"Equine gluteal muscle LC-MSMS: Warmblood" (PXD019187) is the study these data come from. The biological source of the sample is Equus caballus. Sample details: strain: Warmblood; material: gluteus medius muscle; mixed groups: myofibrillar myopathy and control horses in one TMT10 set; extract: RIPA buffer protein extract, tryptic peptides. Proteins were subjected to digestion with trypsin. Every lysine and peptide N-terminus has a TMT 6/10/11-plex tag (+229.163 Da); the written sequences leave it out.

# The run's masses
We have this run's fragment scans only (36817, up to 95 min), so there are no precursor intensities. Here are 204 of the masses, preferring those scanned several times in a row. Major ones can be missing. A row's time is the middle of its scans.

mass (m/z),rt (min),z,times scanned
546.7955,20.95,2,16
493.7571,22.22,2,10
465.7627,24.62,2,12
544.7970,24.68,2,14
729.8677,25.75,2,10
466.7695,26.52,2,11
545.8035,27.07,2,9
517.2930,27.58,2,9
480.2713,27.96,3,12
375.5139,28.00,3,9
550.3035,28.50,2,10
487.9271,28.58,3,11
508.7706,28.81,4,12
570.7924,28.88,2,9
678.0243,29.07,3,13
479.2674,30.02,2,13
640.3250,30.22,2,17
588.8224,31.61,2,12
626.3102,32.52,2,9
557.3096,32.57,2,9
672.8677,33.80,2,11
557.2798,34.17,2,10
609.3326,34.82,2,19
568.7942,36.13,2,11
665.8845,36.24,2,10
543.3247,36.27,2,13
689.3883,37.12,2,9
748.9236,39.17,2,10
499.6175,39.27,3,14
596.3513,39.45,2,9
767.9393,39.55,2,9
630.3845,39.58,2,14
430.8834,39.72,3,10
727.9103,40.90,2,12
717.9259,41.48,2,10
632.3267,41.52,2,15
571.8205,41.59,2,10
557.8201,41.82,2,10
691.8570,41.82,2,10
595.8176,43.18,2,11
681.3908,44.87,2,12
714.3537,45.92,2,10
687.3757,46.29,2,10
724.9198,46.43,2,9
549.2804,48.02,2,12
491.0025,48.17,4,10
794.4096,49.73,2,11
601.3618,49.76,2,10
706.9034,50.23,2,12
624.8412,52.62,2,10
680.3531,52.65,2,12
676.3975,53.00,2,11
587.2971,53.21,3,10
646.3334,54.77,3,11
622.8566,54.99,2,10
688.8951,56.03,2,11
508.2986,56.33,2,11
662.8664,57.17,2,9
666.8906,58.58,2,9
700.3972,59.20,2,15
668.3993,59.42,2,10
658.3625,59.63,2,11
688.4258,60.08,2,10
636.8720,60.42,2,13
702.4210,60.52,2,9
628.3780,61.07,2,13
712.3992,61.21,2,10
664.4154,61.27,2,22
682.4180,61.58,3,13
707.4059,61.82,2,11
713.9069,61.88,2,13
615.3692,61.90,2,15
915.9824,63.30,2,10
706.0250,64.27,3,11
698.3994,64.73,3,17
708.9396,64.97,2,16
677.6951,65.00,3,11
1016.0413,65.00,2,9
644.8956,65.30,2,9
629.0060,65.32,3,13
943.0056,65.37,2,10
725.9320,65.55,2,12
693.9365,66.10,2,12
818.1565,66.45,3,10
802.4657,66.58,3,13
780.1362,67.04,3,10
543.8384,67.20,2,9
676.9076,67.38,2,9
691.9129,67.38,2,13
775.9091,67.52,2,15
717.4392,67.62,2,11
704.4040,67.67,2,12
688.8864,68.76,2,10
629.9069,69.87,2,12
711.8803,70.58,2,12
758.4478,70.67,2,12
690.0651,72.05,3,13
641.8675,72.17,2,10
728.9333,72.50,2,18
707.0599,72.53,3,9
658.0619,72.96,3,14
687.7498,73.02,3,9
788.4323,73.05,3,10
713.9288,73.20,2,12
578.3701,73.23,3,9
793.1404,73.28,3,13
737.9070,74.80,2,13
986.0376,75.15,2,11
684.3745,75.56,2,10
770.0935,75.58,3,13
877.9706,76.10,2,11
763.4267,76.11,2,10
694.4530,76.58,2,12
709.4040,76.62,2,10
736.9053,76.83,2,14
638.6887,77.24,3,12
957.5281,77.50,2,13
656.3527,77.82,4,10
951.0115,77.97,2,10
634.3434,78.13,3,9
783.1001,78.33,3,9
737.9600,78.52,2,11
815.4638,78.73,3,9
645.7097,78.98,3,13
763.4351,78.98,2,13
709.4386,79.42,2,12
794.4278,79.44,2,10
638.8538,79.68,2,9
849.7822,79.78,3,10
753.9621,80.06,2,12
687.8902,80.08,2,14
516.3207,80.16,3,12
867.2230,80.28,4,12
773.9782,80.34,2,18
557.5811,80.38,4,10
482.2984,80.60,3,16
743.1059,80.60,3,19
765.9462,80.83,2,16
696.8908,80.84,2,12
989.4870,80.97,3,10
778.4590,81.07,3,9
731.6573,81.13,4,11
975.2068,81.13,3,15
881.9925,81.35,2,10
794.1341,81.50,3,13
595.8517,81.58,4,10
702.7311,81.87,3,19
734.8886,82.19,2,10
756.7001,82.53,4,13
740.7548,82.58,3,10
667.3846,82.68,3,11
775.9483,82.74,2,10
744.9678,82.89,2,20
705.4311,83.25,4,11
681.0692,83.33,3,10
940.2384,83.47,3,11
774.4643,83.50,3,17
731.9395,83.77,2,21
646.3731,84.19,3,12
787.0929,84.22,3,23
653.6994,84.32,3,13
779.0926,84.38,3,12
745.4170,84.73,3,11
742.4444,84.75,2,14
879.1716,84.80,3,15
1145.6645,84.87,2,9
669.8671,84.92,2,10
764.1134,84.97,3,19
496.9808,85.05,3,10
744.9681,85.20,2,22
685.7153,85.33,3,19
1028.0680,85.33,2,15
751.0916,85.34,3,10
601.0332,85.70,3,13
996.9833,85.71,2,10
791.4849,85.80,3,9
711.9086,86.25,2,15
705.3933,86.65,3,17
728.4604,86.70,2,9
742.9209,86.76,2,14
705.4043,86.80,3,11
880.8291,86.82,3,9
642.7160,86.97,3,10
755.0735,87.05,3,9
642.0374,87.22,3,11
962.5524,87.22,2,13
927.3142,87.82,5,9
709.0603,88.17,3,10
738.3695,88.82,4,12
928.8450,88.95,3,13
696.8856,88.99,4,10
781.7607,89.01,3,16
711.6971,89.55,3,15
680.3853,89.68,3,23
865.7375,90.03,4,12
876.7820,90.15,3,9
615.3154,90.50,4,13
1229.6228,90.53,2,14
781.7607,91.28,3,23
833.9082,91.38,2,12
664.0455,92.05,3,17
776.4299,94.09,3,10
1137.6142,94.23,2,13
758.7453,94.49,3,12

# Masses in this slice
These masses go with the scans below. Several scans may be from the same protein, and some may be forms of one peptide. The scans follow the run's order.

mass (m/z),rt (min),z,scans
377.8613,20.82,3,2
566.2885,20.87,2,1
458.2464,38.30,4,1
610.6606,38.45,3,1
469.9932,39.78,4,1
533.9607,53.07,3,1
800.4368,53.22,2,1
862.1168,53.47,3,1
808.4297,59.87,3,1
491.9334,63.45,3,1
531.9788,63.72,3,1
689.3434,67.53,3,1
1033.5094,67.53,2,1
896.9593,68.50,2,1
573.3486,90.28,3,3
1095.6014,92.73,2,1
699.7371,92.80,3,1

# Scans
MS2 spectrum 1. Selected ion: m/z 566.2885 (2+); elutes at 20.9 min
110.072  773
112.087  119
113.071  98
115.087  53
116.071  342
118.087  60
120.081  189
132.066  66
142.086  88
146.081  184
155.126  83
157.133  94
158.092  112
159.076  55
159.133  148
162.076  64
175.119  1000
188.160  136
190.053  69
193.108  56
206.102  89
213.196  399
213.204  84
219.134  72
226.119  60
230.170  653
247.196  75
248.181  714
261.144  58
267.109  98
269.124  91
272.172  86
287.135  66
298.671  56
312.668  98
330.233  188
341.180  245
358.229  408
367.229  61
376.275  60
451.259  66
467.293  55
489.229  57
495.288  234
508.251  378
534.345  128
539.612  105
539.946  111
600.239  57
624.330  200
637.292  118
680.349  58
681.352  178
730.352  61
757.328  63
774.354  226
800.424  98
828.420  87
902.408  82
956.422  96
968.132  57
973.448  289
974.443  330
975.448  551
What each peak is: y1 +R (175.119) | y4 +GFE (508.251) | y5 +E (637.292) | y6 +H (774.354) | b1 +Q (358.229) | b2 +H (495.288) | b3 +E (624.330) | b4 +G (681.352) | b4 2+ (341.180) | b5 +F (828.420) | y1-NH3 (158.092) | y2-NH3 (287.135) | y6-NH3 (757.328) | a1 (330.233) | a2 (467.293) | a5 (800.424) | HE internal (267.109) | imm(H) (110.072) | imm(R-NH3) (112.087) | imm(F) (120.081) | cleaved tag (230.170)
Assignment: QHEGFER
Probability correct: 0.99
Source protein: Spectrin alpha, erythrocytic 1 (SPTA1, F6ZK25)

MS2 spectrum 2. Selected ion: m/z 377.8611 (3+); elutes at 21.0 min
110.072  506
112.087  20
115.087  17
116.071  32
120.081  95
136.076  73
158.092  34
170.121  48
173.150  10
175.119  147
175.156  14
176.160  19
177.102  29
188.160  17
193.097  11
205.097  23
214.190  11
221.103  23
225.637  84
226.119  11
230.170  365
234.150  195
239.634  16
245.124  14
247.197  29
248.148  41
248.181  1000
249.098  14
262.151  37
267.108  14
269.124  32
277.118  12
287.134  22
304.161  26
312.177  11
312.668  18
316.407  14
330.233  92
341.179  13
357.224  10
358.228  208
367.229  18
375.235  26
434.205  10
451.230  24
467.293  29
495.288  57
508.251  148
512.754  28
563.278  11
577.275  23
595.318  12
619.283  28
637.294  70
The same neutral mass as scan 1, in a different charge state and at about the same time. Recurring here: scan 1's b1, b2, b4 2+, y1, y4 and y5.
What each peak is: y1 +R (175.119) | y2 +E (304.161) | y3 +F (451.230) | y3 2+ (226.119) | y4 +G (508.251) | y5 +E (637.294) | b1 +Q (358.228) | b2 +H (495.288) | b2 2+ (248.148) | b3 2+ +E (312.668) | b4 2+ +G (341.179) | y1-NH3 (158.092) | y2-NH3 (287.134) | y3-NH3 (434.205) | y5-H2O (619.283) | b2-NH3 2+ (239.634) | a1 (330.233) | a2 (467.293) | GF-CO internal (177.102) | GF internal (205.097) | HE-H2O internal (249.098) | HE internal (267.108) | FE internal (277.118) | imm(H) (110.072) | imm(R-NH3) (112.087) | imm(F) (120.081) | cleaved tag (230.170)
Assignment: QHEGFER
Probability correct: 0.99
Source protein: Spectrin alpha, erythrocytic 1 (SPTA1, F6ZK25)

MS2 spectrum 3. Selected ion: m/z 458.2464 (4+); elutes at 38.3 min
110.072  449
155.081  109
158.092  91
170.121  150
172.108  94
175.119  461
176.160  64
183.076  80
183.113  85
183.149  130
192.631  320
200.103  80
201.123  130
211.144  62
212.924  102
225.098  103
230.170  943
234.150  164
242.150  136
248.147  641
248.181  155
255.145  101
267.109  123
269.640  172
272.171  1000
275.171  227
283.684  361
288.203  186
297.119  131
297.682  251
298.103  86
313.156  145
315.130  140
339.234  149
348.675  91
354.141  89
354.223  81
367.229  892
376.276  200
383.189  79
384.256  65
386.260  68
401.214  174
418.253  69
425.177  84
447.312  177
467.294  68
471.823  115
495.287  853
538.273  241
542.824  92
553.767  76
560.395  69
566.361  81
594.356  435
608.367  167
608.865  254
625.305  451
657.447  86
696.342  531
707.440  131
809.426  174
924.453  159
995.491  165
What each peak is: y1 +R (175.119) | y2 +P (272.171) | y3 +E (401.214) | y4 +H (538.273) | y4 2+ (269.640) | y5 +S (625.305) | y5 2+ (313.156) | y6 +A (696.342) | y6 2+ (348.675) | y7 +I (809.426) | y8 +D (924.453) | y9 +A (995.491) | b1 +H (367.229) | b2 +Q (495.287) | b2 2+ (248.147) | b3 +V (594.356) | b3 2+ (297.682) | b4 +I (707.440) | b4 2+ (354.223) | b5 2+ +Q (418.253) | y1-NH3 (158.092) | y2-NH3 (255.145) | y10-NH3 2+ (553.767) | a1 (339.234) | a2 (467.294) | a3 (566.361) | QA-CO internal (172.108) | QA internal (200.103) | SH internal (225.098) | IQ internal (242.150) | HE internal (267.109) | QAD internal (315.130) | SHE internal (354.141) | ASHE internal (425.177) | imm(H) (110.072) | cleaved tag (230.170)
Assignment: HQVIQADIASHEPR
Probability correct: 0.99
Source protein: Spectrin alpha, erythrocytic 1 (SPTA1, F6ZK25)

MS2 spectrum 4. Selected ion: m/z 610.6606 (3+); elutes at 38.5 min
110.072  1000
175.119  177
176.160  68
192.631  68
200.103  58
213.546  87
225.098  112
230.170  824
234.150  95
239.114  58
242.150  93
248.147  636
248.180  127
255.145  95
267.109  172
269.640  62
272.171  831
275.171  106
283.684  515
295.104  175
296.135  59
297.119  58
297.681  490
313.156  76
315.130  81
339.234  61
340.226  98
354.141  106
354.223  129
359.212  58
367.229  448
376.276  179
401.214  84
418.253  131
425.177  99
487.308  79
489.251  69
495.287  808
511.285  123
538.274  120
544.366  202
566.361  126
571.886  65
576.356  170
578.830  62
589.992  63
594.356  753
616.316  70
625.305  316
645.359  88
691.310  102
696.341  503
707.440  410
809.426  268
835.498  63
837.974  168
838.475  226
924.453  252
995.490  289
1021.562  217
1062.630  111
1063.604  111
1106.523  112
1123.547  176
The same neutral mass as scan 3, at another charge and at about the same time. Recurring here: that scan's y4, y4 2+, y5, y5 2+, y6, y7, y8 and y9.
What each peak is: y1 +R (175.119) | y2 +P (272.171) | y3 +E (401.214) | y4 +H (538.274) | y4 2+ (269.640) | y5 +S (625.305) | y5 2+ (313.156) | y6 +A (696.341) | y7 +I (809.426) | y8 +D (924.453) | y9 +A (995.490) | y10 +Q (1123.547) | b1 +H (367.229) | b2 +Q (495.287) | b2 2+ (248.147) | b3 +V (594.356) | b3 2+ (297.681) | b4 +I (707.440) | b4 2+ (354.223) | b5 +Q (835.498) | b5 2+ (418.253) | b7 +AD (1021.562) | b7 2+ (511.285) | y2-NH3 (255.145) | y10-NH3 (1106.523) | a1 (339.234) | a3 (566.361) | QA internal (200.103) | SH internal (225.098) | HE-CO internal (239.114) | IQ internal (242.150) | HE internal (267.109) | ASH internal (296.135) | QAD internal (315.130) | SHE internal (354.141) | ASHE internal (425.177) | imm(H) (110.072) | cleaved tag (230.170)
Assignment: HQVIQADIASHEPR
Probability correct: 0.99
Source protein: Spectrin alpha, erythrocytic 1 (SPTA1, F6ZK25)

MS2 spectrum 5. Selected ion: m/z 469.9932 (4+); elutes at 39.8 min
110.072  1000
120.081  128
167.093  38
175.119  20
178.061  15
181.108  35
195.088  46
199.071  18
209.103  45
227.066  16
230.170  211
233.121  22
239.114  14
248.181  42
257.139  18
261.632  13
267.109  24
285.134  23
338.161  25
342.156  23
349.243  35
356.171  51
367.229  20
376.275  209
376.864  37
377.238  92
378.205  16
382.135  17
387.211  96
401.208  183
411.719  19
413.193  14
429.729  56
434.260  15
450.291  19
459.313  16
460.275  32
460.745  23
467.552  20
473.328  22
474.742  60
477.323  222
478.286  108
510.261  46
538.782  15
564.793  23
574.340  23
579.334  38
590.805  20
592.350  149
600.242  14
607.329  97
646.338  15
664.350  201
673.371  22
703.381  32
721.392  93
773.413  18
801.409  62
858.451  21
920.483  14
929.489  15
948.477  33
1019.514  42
What each peak is: y1 +K (376.275) | y2 +T (477.323) | y3 +D (592.350) | y4 +E (721.392) | y5 +H (858.451) | y5 2+ (429.729) | y6 +A (929.489) | y7 2+ +F (538.782) | b1 +F (377.238) | b2 +T (478.286) | b3 +E (607.329) | b4 +G (664.350) | b5 +H (801.409) | b5 2+ (401.208) | b6 +F (948.477) | b6 2+ (474.742) | b7 +A (1019.514) | b7 2+ (510.261) | b10 3+ +HED (467.552) | y2-H2O (459.313) | y3-H2O (574.340) | y4-H2O (703.381) | b2-H2O (460.275) | b4-H2O (646.338) | a1 (349.243) | a2 (450.291) | a3 (579.334) | a5 (773.413) | a6 (920.483) | GH-CO internal (167.093) | AH-CO internal (181.108) | GH internal (195.088) | AH internal (209.103) | HE-CO internal (239.114) | HF-CO internal (257.139) | HE internal (267.109) | HF internal (285.134) | GHF internal (342.156) | HFA internal (356.171) | HED internal (382.135) | GHFA internal (413.193) | imm(H) (110.072) | imm(F) (120.081) | cleaved tag (230.170)
Assignment: FTEGHFAHEDTK
Probability correct: 0.99
Source protein: Spectrin alpha, erythrocytic 1 (SPTA1, F6ZK25)

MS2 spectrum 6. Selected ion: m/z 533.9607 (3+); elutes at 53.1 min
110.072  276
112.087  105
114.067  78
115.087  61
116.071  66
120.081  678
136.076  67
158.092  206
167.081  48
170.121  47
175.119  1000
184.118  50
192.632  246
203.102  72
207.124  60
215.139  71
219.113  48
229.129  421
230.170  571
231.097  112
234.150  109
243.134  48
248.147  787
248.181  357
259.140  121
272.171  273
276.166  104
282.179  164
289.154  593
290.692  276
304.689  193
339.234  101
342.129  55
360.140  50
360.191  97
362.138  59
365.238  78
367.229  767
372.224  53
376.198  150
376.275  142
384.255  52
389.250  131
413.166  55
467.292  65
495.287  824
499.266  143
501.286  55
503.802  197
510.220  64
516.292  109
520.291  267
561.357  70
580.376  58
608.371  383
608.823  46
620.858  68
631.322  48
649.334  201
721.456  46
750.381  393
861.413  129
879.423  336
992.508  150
What each peak is: y1 +R (175.119) | y2 +T (276.166) | y3 +L (389.250) | y4 +M (520.291) | y5 +E (649.334) | y6 +T (750.381) | y7 +E (879.423) | y8 +L (992.508) | b1 +H (367.229) | b1 2+ (184.118) | b2 +Q (495.287) | b2 2+ (248.147) | b3 +L (608.371) | b3 2+ (304.689) | b4 +L (721.456) | y1-NH3 (158.092) | y2-NH3 (259.140) | y3-NH3 (372.224) | y5-H2O (631.322) | y7-H2O (861.413) | a1 (339.234) | a2 (467.292) | a3 (580.376) | ET-CO internal (203.102) | LT internal (215.139) | ET internal (231.097) | LE internal (243.134) | ETE-H2O internal (342.129) | ETE internal (360.140) | TEM internal (362.138) | imm(H) (110.072) | imm(R-NH3) (112.087) | cleaved tag (230.170)
Assignment: HQLLETEMLTR
Probability correct: 0.99
Source protein: Spectrin alpha, erythrocytic 1 (SPTA1, F6ZK25)

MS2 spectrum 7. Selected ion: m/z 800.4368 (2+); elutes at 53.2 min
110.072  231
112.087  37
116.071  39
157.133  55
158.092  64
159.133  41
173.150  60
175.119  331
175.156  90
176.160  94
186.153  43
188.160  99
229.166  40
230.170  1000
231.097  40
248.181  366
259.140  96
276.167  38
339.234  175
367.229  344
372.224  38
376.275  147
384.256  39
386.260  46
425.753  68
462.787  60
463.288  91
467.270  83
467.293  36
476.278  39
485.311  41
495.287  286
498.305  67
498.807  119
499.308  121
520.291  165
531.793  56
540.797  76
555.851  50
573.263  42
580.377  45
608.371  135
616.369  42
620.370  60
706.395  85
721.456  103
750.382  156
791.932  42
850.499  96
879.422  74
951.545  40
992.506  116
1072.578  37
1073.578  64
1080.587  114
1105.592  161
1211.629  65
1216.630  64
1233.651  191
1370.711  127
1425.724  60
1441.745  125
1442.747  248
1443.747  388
The same neutral mass as scan 6, at another charge and at about the same time. Shared peaks include scan 6's b3, b4, y1, y2, y4, y6, y7 and y8.
What each peak is: y1 +R (175.119) | y2 +T (276.167) | y4 +ML (520.291) | y6 +TE (750.382) | y7 +E (879.422) | y8 +L (992.506) | y9 +L (1105.592) | y10 +Q (1233.651) | b1 +H (367.229) | b2 +Q (495.287) | b3 +L (608.371) | b4 +L (721.456) | b5 +E (850.499) | b5 2+ (425.753) | b6 +T (951.545) | b6 2+ (476.278) | b7 +E (1080.587) | b7 2+ (540.797) | b8 +M (1211.629) | y1-NH3 (158.092) | y2-NH3 (259.140) | y3-NH3 (372.224) | y10-NH3 (1216.630) | b6-H2O 2+ (467.270) | b7-H2O 2+ (531.793) | a1 (339.234) | a2 (467.293) | a3 (580.377) | parent-NH3 2+ (791.932) | ET internal (231.097) | imm(H) (110.072) | imm(R-NH3) (112.087) | cleaved tag (230.170)
Assignment: HQLLETEMLTR
Probability correct: 0.99
Source protein: Spectrin alpha, erythrocytic 1 (SPTA1, F6ZK25)

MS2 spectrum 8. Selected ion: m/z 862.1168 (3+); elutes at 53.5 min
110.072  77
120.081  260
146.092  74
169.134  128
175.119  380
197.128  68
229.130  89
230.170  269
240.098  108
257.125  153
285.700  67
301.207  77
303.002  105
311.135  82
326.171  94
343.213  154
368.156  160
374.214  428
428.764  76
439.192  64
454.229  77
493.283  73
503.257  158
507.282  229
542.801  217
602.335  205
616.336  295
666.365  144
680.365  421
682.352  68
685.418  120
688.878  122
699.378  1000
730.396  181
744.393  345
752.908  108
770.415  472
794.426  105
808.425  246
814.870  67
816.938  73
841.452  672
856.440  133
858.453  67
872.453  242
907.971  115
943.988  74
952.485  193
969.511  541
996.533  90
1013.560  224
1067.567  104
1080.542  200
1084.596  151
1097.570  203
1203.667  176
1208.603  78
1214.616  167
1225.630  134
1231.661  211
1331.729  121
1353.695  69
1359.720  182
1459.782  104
What each peak is: y1 +R (175.119) | y4 +GAA (374.214) | y5 +E (503.257) | y7 +PV (699.378) | y8 +A (770.415) | y9 +A (841.452) | y10 +Q (969.511) | y11 +Q (1097.570) | y12 +Q (1225.630) | y13 +Q (1353.695) | b1 +A (301.207) | b3 2+ +LR (285.700) | b4 +D (685.418) | b4 2+ (343.213) | b7 +QAE (1013.560) | b7 2+ (507.282) | b8 +A (1084.596) | b8 2+ (542.801) | b9 +F (1231.661) | b9 2+ (616.336) | b10 +Q (1359.720) | b10 2+ (680.365) | b11 2+ +Q (744.393) | b12 2+ +Q (808.425) | b13 2+ +Q (872.453) | b14 2+ +A (907.971) | y2-NH3 (229.130) | y7-NH3 (682.352) | y10-NH3 (952.485) | y11-NH3 (1080.542) | y12-NH3 (1208.603) | b7-NH3 (996.533) | b8-NH3 (1067.567) | a9 (1203.667) | a10 (1331.729) | parent-NH3 3+ (856.440) | PV-CO internal (169.134) | PV internal (197.128) | QQ internal (257.125) | PVE internal (326.171) | PVEGA internal (454.229) | imm(F) (120.081) | cleaved tag (230.170)
Assignment: ALRDQAEAFQQQQAAPVEGAAR
Probability correct: 0.99
Source protein: Spectrin alpha, erythrocytic 1 (SPTA1, F6ZK25)

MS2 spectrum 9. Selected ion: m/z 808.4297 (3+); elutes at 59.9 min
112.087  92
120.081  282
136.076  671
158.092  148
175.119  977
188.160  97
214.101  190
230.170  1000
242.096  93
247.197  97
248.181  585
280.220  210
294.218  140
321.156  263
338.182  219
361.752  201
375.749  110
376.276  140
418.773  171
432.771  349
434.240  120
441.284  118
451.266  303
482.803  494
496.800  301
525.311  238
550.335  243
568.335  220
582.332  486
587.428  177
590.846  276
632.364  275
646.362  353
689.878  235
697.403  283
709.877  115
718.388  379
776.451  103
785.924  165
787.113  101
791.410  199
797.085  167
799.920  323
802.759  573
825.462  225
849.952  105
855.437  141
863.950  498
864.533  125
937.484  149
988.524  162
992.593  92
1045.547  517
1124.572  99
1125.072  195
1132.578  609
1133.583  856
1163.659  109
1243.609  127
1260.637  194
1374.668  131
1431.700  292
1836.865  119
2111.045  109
What each peak is: y1 +R (175.119) | y2 +Y (338.182) | y3 +L (451.266) | y4 +V (550.335) | y5 +F (697.403) | y6 +Q (825.462) | y7 +Y (988.524) | y8 +G (1045.547) | y9 +S (1132.578) | y10 +Q (1260.637) | y11 +N (1374.668) | y12 +G (1431.700) | y15 +YNQ (1836.865) | b1 +K (587.428) | b1 2+ (294.218) | b2 2+ +Y (375.749) | b3 +N (864.533) | b3 2+ (432.771) | b4 +Q (992.593) | b4 2+ (496.800) | b5 2+ +G (525.311) | b6 +N (1163.659) | b6 2+ (582.332) | b7 2+ +Q (646.362) | b8 2+ +S (689.878) | b9 2+ +G (718.388) | b10 2+ +Y (799.920) | b11 2+ +Q (863.950) | b12 2+ +F (937.484) | y1-NH3 (158.092) | y2-NH3 (321.156) | y3-NH3 (434.240) | y10-NH3 (1243.609) | b9-NH3 2+ (709.877) | b10-NH3 2+ (791.410) | b11-NH3 2+ (855.437) | parent-NH3 3+ (802.759) | imm(R-NH3) (112.087) | imm(F) (120.081) | imm(Y) (136.076) | cleaved tag (230.170) | y9 iso1 (1133.583)
Assignment: KYNQGNQSGYQFVLYR
Probability correct: 0.99
Source protein: Thiol proteinase inhibitor (KNG1, A0A5F5PUE2)

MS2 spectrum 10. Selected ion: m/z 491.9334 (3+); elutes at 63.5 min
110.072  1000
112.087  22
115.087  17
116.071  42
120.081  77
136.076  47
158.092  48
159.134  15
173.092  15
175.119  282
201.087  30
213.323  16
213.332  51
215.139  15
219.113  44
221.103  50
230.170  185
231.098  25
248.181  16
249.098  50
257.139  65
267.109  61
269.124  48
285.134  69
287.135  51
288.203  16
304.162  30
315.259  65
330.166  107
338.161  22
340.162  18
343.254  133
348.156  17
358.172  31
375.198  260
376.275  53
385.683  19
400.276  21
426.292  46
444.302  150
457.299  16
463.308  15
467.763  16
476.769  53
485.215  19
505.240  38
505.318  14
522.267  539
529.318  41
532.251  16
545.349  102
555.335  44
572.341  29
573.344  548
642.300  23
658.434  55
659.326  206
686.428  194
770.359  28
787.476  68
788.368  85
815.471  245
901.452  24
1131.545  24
What each peak is: y1 +R (175.119) | y2 +E (304.162) | y3 +A (375.198) | y4 +F (522.267) | y5 +H (659.326) | y5 2+ (330.166) | y6 +E (788.368) | y7 +L (901.452) | y9 +TE (1131.545) | b1 +I (343.254) | b2 +T (444.302) | b3 +E (573.344) | b4 +L (686.428) | b5 +E (815.471) | b6 2+ +H (476.769) | y1-NH3 (158.092) | y2-NH3 (287.135) | y3-NH3 (358.172) | y4-NH3 (505.240) | y5-NH3 (642.300) | y6-H2O (770.359) | y6-H2O 2+ (385.683) | b2-H2O (426.292) | b3-H2O (555.335) | b6-H2O 2+ (467.763) | a1 (315.259) | a3 (545.349) | a4 (658.434) | a5 (787.476) | AE-CO internal (173.092) | AE internal (201.087) | FA internal (219.113) | TE internal (231.098) | EH-H2O internal (249.098) | HF-CO internal (257.139) | EH internal (267.109) | HF internal (285.134) | FAE internal (348.156) | EHFA internal (485.215) | imm(H) (110.072) | imm(R-NH3) (112.087) | imm(F) (120.081) | cleaved tag (230.170)
Assignment: ITELEHFAER
Probability correct: 0.99
Source protein: Spectrin alpha, erythrocytic 1 (SPTA1, F6ZK25)

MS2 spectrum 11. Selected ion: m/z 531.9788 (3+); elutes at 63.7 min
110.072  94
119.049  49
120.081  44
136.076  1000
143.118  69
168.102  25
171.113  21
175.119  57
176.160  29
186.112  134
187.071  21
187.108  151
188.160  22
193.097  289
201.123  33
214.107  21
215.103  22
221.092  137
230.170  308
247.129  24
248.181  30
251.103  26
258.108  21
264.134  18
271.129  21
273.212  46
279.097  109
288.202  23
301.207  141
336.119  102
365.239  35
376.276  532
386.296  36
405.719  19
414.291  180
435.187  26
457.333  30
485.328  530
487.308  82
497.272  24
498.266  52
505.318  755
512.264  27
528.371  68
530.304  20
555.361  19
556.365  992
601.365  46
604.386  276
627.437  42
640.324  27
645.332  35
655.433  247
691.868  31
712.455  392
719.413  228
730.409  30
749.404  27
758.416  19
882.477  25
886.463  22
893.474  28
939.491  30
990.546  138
What each peak is: y1 +K (376.276) | y2 +E (505.318) | y3 +V (604.386) | y4 +D (719.413) | y5 +Y (882.477) | y6 +G (939.491) | b1 +A (301.207) | b2 +L (414.291) | b3 +A (485.328) | b4 +A (556.365) | b5 +V (655.433) | b6 +G (712.455) | b8 +YD (990.546) | y2-H2O (487.308) | a1 (273.212) | a2 (386.296) | a3 (457.333) | a4 (528.371) | a5 (627.437) | AV-CO internal (143.118) | AV internal (171.113) | DV-CO internal (187.108) | GY-CO internal (193.097) | DV internal (215.103) | GY internal (221.092) | YD-CO internal (251.103) | YD internal (279.097) | GYD internal (336.119) | VGYD internal (435.187) | imm(Y) (136.076) | cleaved tag (230.170)
Assignment: ALAAVGYDVEK
Probability correct: 0.99
Source protein: H1.3 linker histone, cluster member (H1-2, F6S2F8)

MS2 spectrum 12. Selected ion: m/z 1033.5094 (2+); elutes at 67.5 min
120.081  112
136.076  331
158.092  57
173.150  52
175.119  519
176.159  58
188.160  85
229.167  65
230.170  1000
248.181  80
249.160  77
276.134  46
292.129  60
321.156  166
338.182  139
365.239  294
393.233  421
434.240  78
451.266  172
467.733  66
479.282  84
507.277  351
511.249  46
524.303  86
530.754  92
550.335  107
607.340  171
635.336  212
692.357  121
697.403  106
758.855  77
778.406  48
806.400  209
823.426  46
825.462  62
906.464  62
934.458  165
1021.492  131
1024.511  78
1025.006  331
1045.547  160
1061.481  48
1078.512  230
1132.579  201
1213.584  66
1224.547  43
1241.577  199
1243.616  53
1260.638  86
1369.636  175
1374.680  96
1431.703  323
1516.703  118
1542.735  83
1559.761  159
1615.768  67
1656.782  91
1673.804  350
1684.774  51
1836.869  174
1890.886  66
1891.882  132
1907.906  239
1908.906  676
Against scan 9, this peptide measures about 357.26 Da lighter. The peaks in common include scan 9's y4, y5, y6, y8, y9, y10, y11 and y12. Shifted by that mass: scan 9's b3 to 507.277 (b2 here), b4 to 635.336 (b3 here), b6 to 806.400 (b5 here).
What each peak is: y1 +R (175.119) | y2 +Y (338.182) | y3 +L (451.266) | y4 +V (550.335) | y5 +F (697.403) | y6 +Q (825.462) | y8 +GY (1045.547) | y9 +S (1132.579) | y10 +Q (1260.638) | y11 +N (1374.680) | y12 +G (1431.703) | y13 +Q (1559.761) | y14 +N (1673.804) | b1 +Y (393.233) | b2 +N (507.277) | b3 +Q (635.336) | b4 +G (692.357) | b5 +N (806.400) | b6 +Q (934.458) | b7 +S (1021.492) | b8 +G (1078.512) | b9 +Y (1241.577) | b10 +Q (1369.636) | b11 +F (1516.703) | b12 +V (1615.768) | y1-NH3 (158.092) | y2-NH3 (321.156) | y3-NH3 (434.240) | y10-NH3 (1243.616) | y13-NH3 (1542.735) | y14-NH3 (1656.782) | b8-NH3 (1061.481) | b9-NH3 (1224.547) | a1 (365.239) | a2 (479.282) | a3 (607.340) | a5 (778.406) | a6 (906.464) | a9 (1213.584) | parent-H2O 2+ (1024.511) | parent-NH3 2+ (1025.006) | QF internal (276.134) | YQ internal (292.129) | imm(F) (120.081) | imm(Y) (136.076) | cleaved tag (230.170)
Assignment: YNQGNQSGYQFVLYR
Probability correct: 0.99
Source protein: Thiol proteinase inhibitor (KNG1, A0A5F5PUE2)

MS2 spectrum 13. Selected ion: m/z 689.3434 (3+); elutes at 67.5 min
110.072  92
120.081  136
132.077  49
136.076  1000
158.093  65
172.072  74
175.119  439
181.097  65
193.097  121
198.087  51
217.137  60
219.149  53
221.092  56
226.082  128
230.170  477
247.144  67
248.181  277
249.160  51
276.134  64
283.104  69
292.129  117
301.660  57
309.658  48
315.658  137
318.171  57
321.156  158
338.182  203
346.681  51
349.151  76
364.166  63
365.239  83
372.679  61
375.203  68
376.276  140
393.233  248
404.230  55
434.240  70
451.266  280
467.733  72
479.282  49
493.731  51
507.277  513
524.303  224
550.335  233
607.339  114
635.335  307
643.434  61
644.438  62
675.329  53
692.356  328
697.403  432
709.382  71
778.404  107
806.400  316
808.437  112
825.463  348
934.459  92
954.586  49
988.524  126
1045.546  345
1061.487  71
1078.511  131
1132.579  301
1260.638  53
The same neutral mass as scan 12, at another charge and at about the same time. The peaks in common include scan 12's y2, y3, y4, y5, y6, y8, y9 and y10.
What each peak is: y1 +R (175.119) | y2 +Y (338.182) | y3 +L (451.266) | y4 +V (550.335) | y5 +F (697.403) | y6 +Q (825.463) | y7 +Y (988.524) | y8 +G (1045.546) | y9 +S (1132.579) | y10 +Q (1260.638) | b1 +Y (393.233) | b2 +N (507.277) | b3 +Q (635.335) | b4 +G (692.356) | b5 +N (806.400) | b6 +Q (934.459) | b8 +SG (1078.511) | y1-NH3 (158.093) | y2-NH3 (321.156) | y3-NH3 (434.240) | y6-NH3 (808.437) | b4-NH3 (675.329) | b8-NH3 (1061.487) | a1 (365.239) | a2 (479.282) | a3 (607.339) | a5 (778.404) | GN internal (172.072) | GY-CO internal (193.097) | FV-CO internal (219.149) | GY internal (221.092) | FV internal (247.144) | QF internal (276.134) | YQ internal (292.129) | GYQ internal (349.151) | QFV internal (375.203) | imm(F) (120.081) | imm(Y) (136.076) | cleaved tag (230.170)
Assignment: YNQGNQSGYQFVLYR
Probability correct: 0.99
Source protein: Thiol proteinase inhibitor (KNG1, A0A5F5PUE2)

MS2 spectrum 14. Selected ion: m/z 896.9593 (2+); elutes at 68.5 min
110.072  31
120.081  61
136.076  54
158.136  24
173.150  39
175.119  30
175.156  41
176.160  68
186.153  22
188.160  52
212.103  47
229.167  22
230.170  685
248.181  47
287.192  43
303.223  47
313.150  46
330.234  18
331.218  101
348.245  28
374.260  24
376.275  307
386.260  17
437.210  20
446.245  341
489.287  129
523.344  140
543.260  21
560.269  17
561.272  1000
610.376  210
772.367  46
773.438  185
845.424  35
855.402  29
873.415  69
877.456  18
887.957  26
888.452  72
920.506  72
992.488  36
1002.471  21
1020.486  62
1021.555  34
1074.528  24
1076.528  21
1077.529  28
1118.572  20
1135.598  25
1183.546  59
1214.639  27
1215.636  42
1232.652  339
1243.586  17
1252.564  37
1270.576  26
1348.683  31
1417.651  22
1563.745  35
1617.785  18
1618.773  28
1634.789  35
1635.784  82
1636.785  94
What each peak is: y1 +K (376.275) | y2 +F (523.344) | y3 +S (610.376) | y4 +Y (773.438) | y5 +F (920.506) | y6 +T (1021.555) | y7 +N (1135.598) | y8 +P (1232.652) | b1 +T (331.218) | b2 +D (446.245) | b3 +D (561.272) | b5 +PN (772.367) | b6 +T (873.415) | b7 +F (1020.486) | b8 +Y (1183.546) | b9 +S (1270.576) | b10 +F (1417.651) | y7-NH3 (1118.572) | y8-H2O (1214.639) | b3-H2O (543.260) | b6-H2O (855.402) | b7-H2O (1002.471) | b9-H2O (1252.564) | a1 (303.223) | a6 (845.424) | a7 (992.488) | parent-H2O 2+ (887.957) | parent-NH3 2+ (888.452) | PN internal (212.103) | PNT internal (313.150) | imm(F) (120.081) | imm(Y) (136.076) | cleaved tag (230.170)
Assignment: TDDPNTFYSFK
Probability correct: 0.99
Source protein: Thiol proteinase inhibitor (KNG1, A0A5F5PUE2)

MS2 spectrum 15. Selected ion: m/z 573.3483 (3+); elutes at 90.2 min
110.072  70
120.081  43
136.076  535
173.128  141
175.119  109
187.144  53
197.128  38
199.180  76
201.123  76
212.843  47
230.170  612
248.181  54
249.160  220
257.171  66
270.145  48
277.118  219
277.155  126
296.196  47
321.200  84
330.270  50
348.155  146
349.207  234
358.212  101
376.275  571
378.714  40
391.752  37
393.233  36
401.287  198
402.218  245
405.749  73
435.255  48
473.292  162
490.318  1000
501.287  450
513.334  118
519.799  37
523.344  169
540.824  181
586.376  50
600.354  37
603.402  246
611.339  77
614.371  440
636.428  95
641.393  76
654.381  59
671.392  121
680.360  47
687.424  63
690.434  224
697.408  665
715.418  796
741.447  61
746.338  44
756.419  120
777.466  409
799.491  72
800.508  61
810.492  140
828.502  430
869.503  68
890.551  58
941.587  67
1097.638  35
What each peak is: y1 +K (376.275) | y2 +N (490.318) | y3 +I (603.402) | y4 +S (690.434) | y5 +S (777.466) | y6 +L (890.551) | b2 +GD (402.218) | b3 +V (501.287) | b4 +L (614.371) | b5 +T (715.418) | b6 +L (828.502) | b7 +L (941.587) | y3-NH3 (586.376) | b5-H2O (697.408) | b6-H2O (810.492) | b9-H2O (1097.638) | a3 (473.292) | a5 (687.424) | a6 (800.508) | LS-CO internal (173.128) | LS internal (201.123) | cleaved tag (230.170)
Assignment: GDVLTLLSSINK
Probability correct: 0.99
Source protein: Spectrin alpha, erythrocytic 1 (SPTA1, F6ZK25)

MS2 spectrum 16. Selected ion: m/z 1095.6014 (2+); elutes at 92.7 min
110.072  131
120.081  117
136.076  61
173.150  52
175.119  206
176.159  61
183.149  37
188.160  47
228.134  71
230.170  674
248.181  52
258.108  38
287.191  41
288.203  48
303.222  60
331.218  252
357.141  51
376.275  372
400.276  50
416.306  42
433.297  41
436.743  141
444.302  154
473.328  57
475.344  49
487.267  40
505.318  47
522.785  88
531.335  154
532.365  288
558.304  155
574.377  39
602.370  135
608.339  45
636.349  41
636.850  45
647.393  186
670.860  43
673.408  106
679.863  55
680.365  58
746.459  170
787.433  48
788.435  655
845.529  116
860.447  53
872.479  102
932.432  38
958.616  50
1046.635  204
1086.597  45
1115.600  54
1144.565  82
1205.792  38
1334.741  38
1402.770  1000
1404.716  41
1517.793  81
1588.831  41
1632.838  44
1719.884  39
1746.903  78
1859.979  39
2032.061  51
What each peak is: y1 +R (175.119) | y2 +L (288.203) | y9 (1046.635) | y13 (1402.770) | y14 +D (1517.793) | y15 +A (1588.831) | y17 +SA (1746.903) | y18 +L (1859.979) | b1 +T (331.218) | b2 +L (444.302) | b3 +S (531.335) | b4 +A (602.370) | b5 +A (673.408) | b6 +D (788.435) | b10 (1144.565) | b12 +LF (1404.716) | a1 (303.222) | a2 (416.306) | a4 (574.377) | parent-H2O 2+ (1086.597) | VQ internal (228.134) | AAD internal (258.108) | DPGS internal (357.141) | imm(F) (120.081) | cleaved tag (230.170)
Assignment: TLSAADPGSDLFSVQALLR
Probability correct: 0.99
Source protein: Spectrin alpha, erythrocytic 1 (SPTA1, F6ZK25)

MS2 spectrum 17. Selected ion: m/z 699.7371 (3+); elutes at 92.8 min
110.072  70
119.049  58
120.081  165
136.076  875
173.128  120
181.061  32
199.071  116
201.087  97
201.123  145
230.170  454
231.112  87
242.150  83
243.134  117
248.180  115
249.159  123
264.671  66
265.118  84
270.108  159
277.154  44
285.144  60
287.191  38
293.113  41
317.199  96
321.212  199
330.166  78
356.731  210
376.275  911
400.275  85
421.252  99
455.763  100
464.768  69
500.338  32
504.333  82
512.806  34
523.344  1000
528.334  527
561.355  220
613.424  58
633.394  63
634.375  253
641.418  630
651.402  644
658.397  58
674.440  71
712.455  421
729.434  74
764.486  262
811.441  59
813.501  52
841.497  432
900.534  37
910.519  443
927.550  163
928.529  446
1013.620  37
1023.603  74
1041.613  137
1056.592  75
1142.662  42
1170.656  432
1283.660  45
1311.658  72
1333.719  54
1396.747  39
What each peak is: y1 +K (376.275) | y2 +F (523.344) | y3 +Q (651.402) | y4 +L (764.486) | y5 +Y (927.550) | y6 +E (1056.592) | b1 +G (287.191) | b2 +L (400.275) | b3 +Q (528.334) | b4 +L (641.418) | b5 +A (712.455) | b6 +E (841.497) | b7 +S (928.529) | b8 +L (1041.613) | b9 +E (1170.656) | b10 +Y (1333.719) | y3-H2O (633.394) | y3-NH3 (634.375) | y5-NH3 2+ (455.763) | b7-H2O (910.519) | b8-H2O (1023.603) | a3 (500.338) | a4 (613.424) | a6 (813.501) | a7 (900.534) | a8 (1013.620) | a9 (1142.662) | SL-CO internal (173.128) | AE internal (201.087) | SL internal (201.123) | LQ internal (242.150) | LE internal (243.134) | YL-CO internal (249.159) | EY-CO internal (265.118) | YL internal (277.154) | EY internal (293.113) | ESL internal (330.166) | imm(F) (120.081) | imm(Y) (136.076) | cleaved tag (230.170)
Assignment: GLQLAESLEYLQFK
Probability correct: 0.99
Source protein: Spectrin alpha, erythrocytic 1 (SPTA1, F6ZK25)

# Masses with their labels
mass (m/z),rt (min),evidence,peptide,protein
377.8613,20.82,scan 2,QHEGFER,SPTA1
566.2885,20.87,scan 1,QHEGFER,SPTA1
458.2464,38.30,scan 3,HQVIQADIASHEPR,SPTA1
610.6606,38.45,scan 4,HQVIQADIASHEPR,SPTA1
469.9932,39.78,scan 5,FTEGHFAHEDTK,SPTA1
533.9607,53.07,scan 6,HQLLETEMLTR,SPTA1
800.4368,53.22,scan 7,HQLLETEMLTR,SPTA1
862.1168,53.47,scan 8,ALRDQAEAFQQQQAAPVEGAAR,SPTA1
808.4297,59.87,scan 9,KYNQGNQSGYQFVLYR,KNG1
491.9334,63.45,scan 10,ITELEHFAER,SPTA1
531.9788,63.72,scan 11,ALAAVGYDVEK,H1-2
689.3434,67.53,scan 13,YNQGNQSGYQFVLYR,KNG1
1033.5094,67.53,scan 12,YNQGNQSGYQFVLYR,KNG1
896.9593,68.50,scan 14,TDDPNTFYSFK,KNG1
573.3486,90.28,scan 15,GDVLTLLSSINK,SPTA1
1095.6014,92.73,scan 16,TLSAADPGSDLFSVQALLR,SPTA1
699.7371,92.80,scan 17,GLQLAESLEYLQFK,SPTA1

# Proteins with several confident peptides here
- Scans 1, 2, 3, 4, 5, 6, 7, 8, 10, 15, 16 and 17: 9 peptides of Spectrin alpha, erythrocytic 1 (SPTA1, F6ZK25). These scans cover residues 110-121, 826-839, 948-969, 992-1003, 1196-1221, 1441-1450, 1640-1650 and 1803-1816 of its 2320 residues.
- Scans 9, 12, 13 and 14: 3 peptides of Thiol proteinase inhibitor (KNG1, A0A5F5PUE2). These scans cover residues 42-57 and 64-74 of its 653 residues.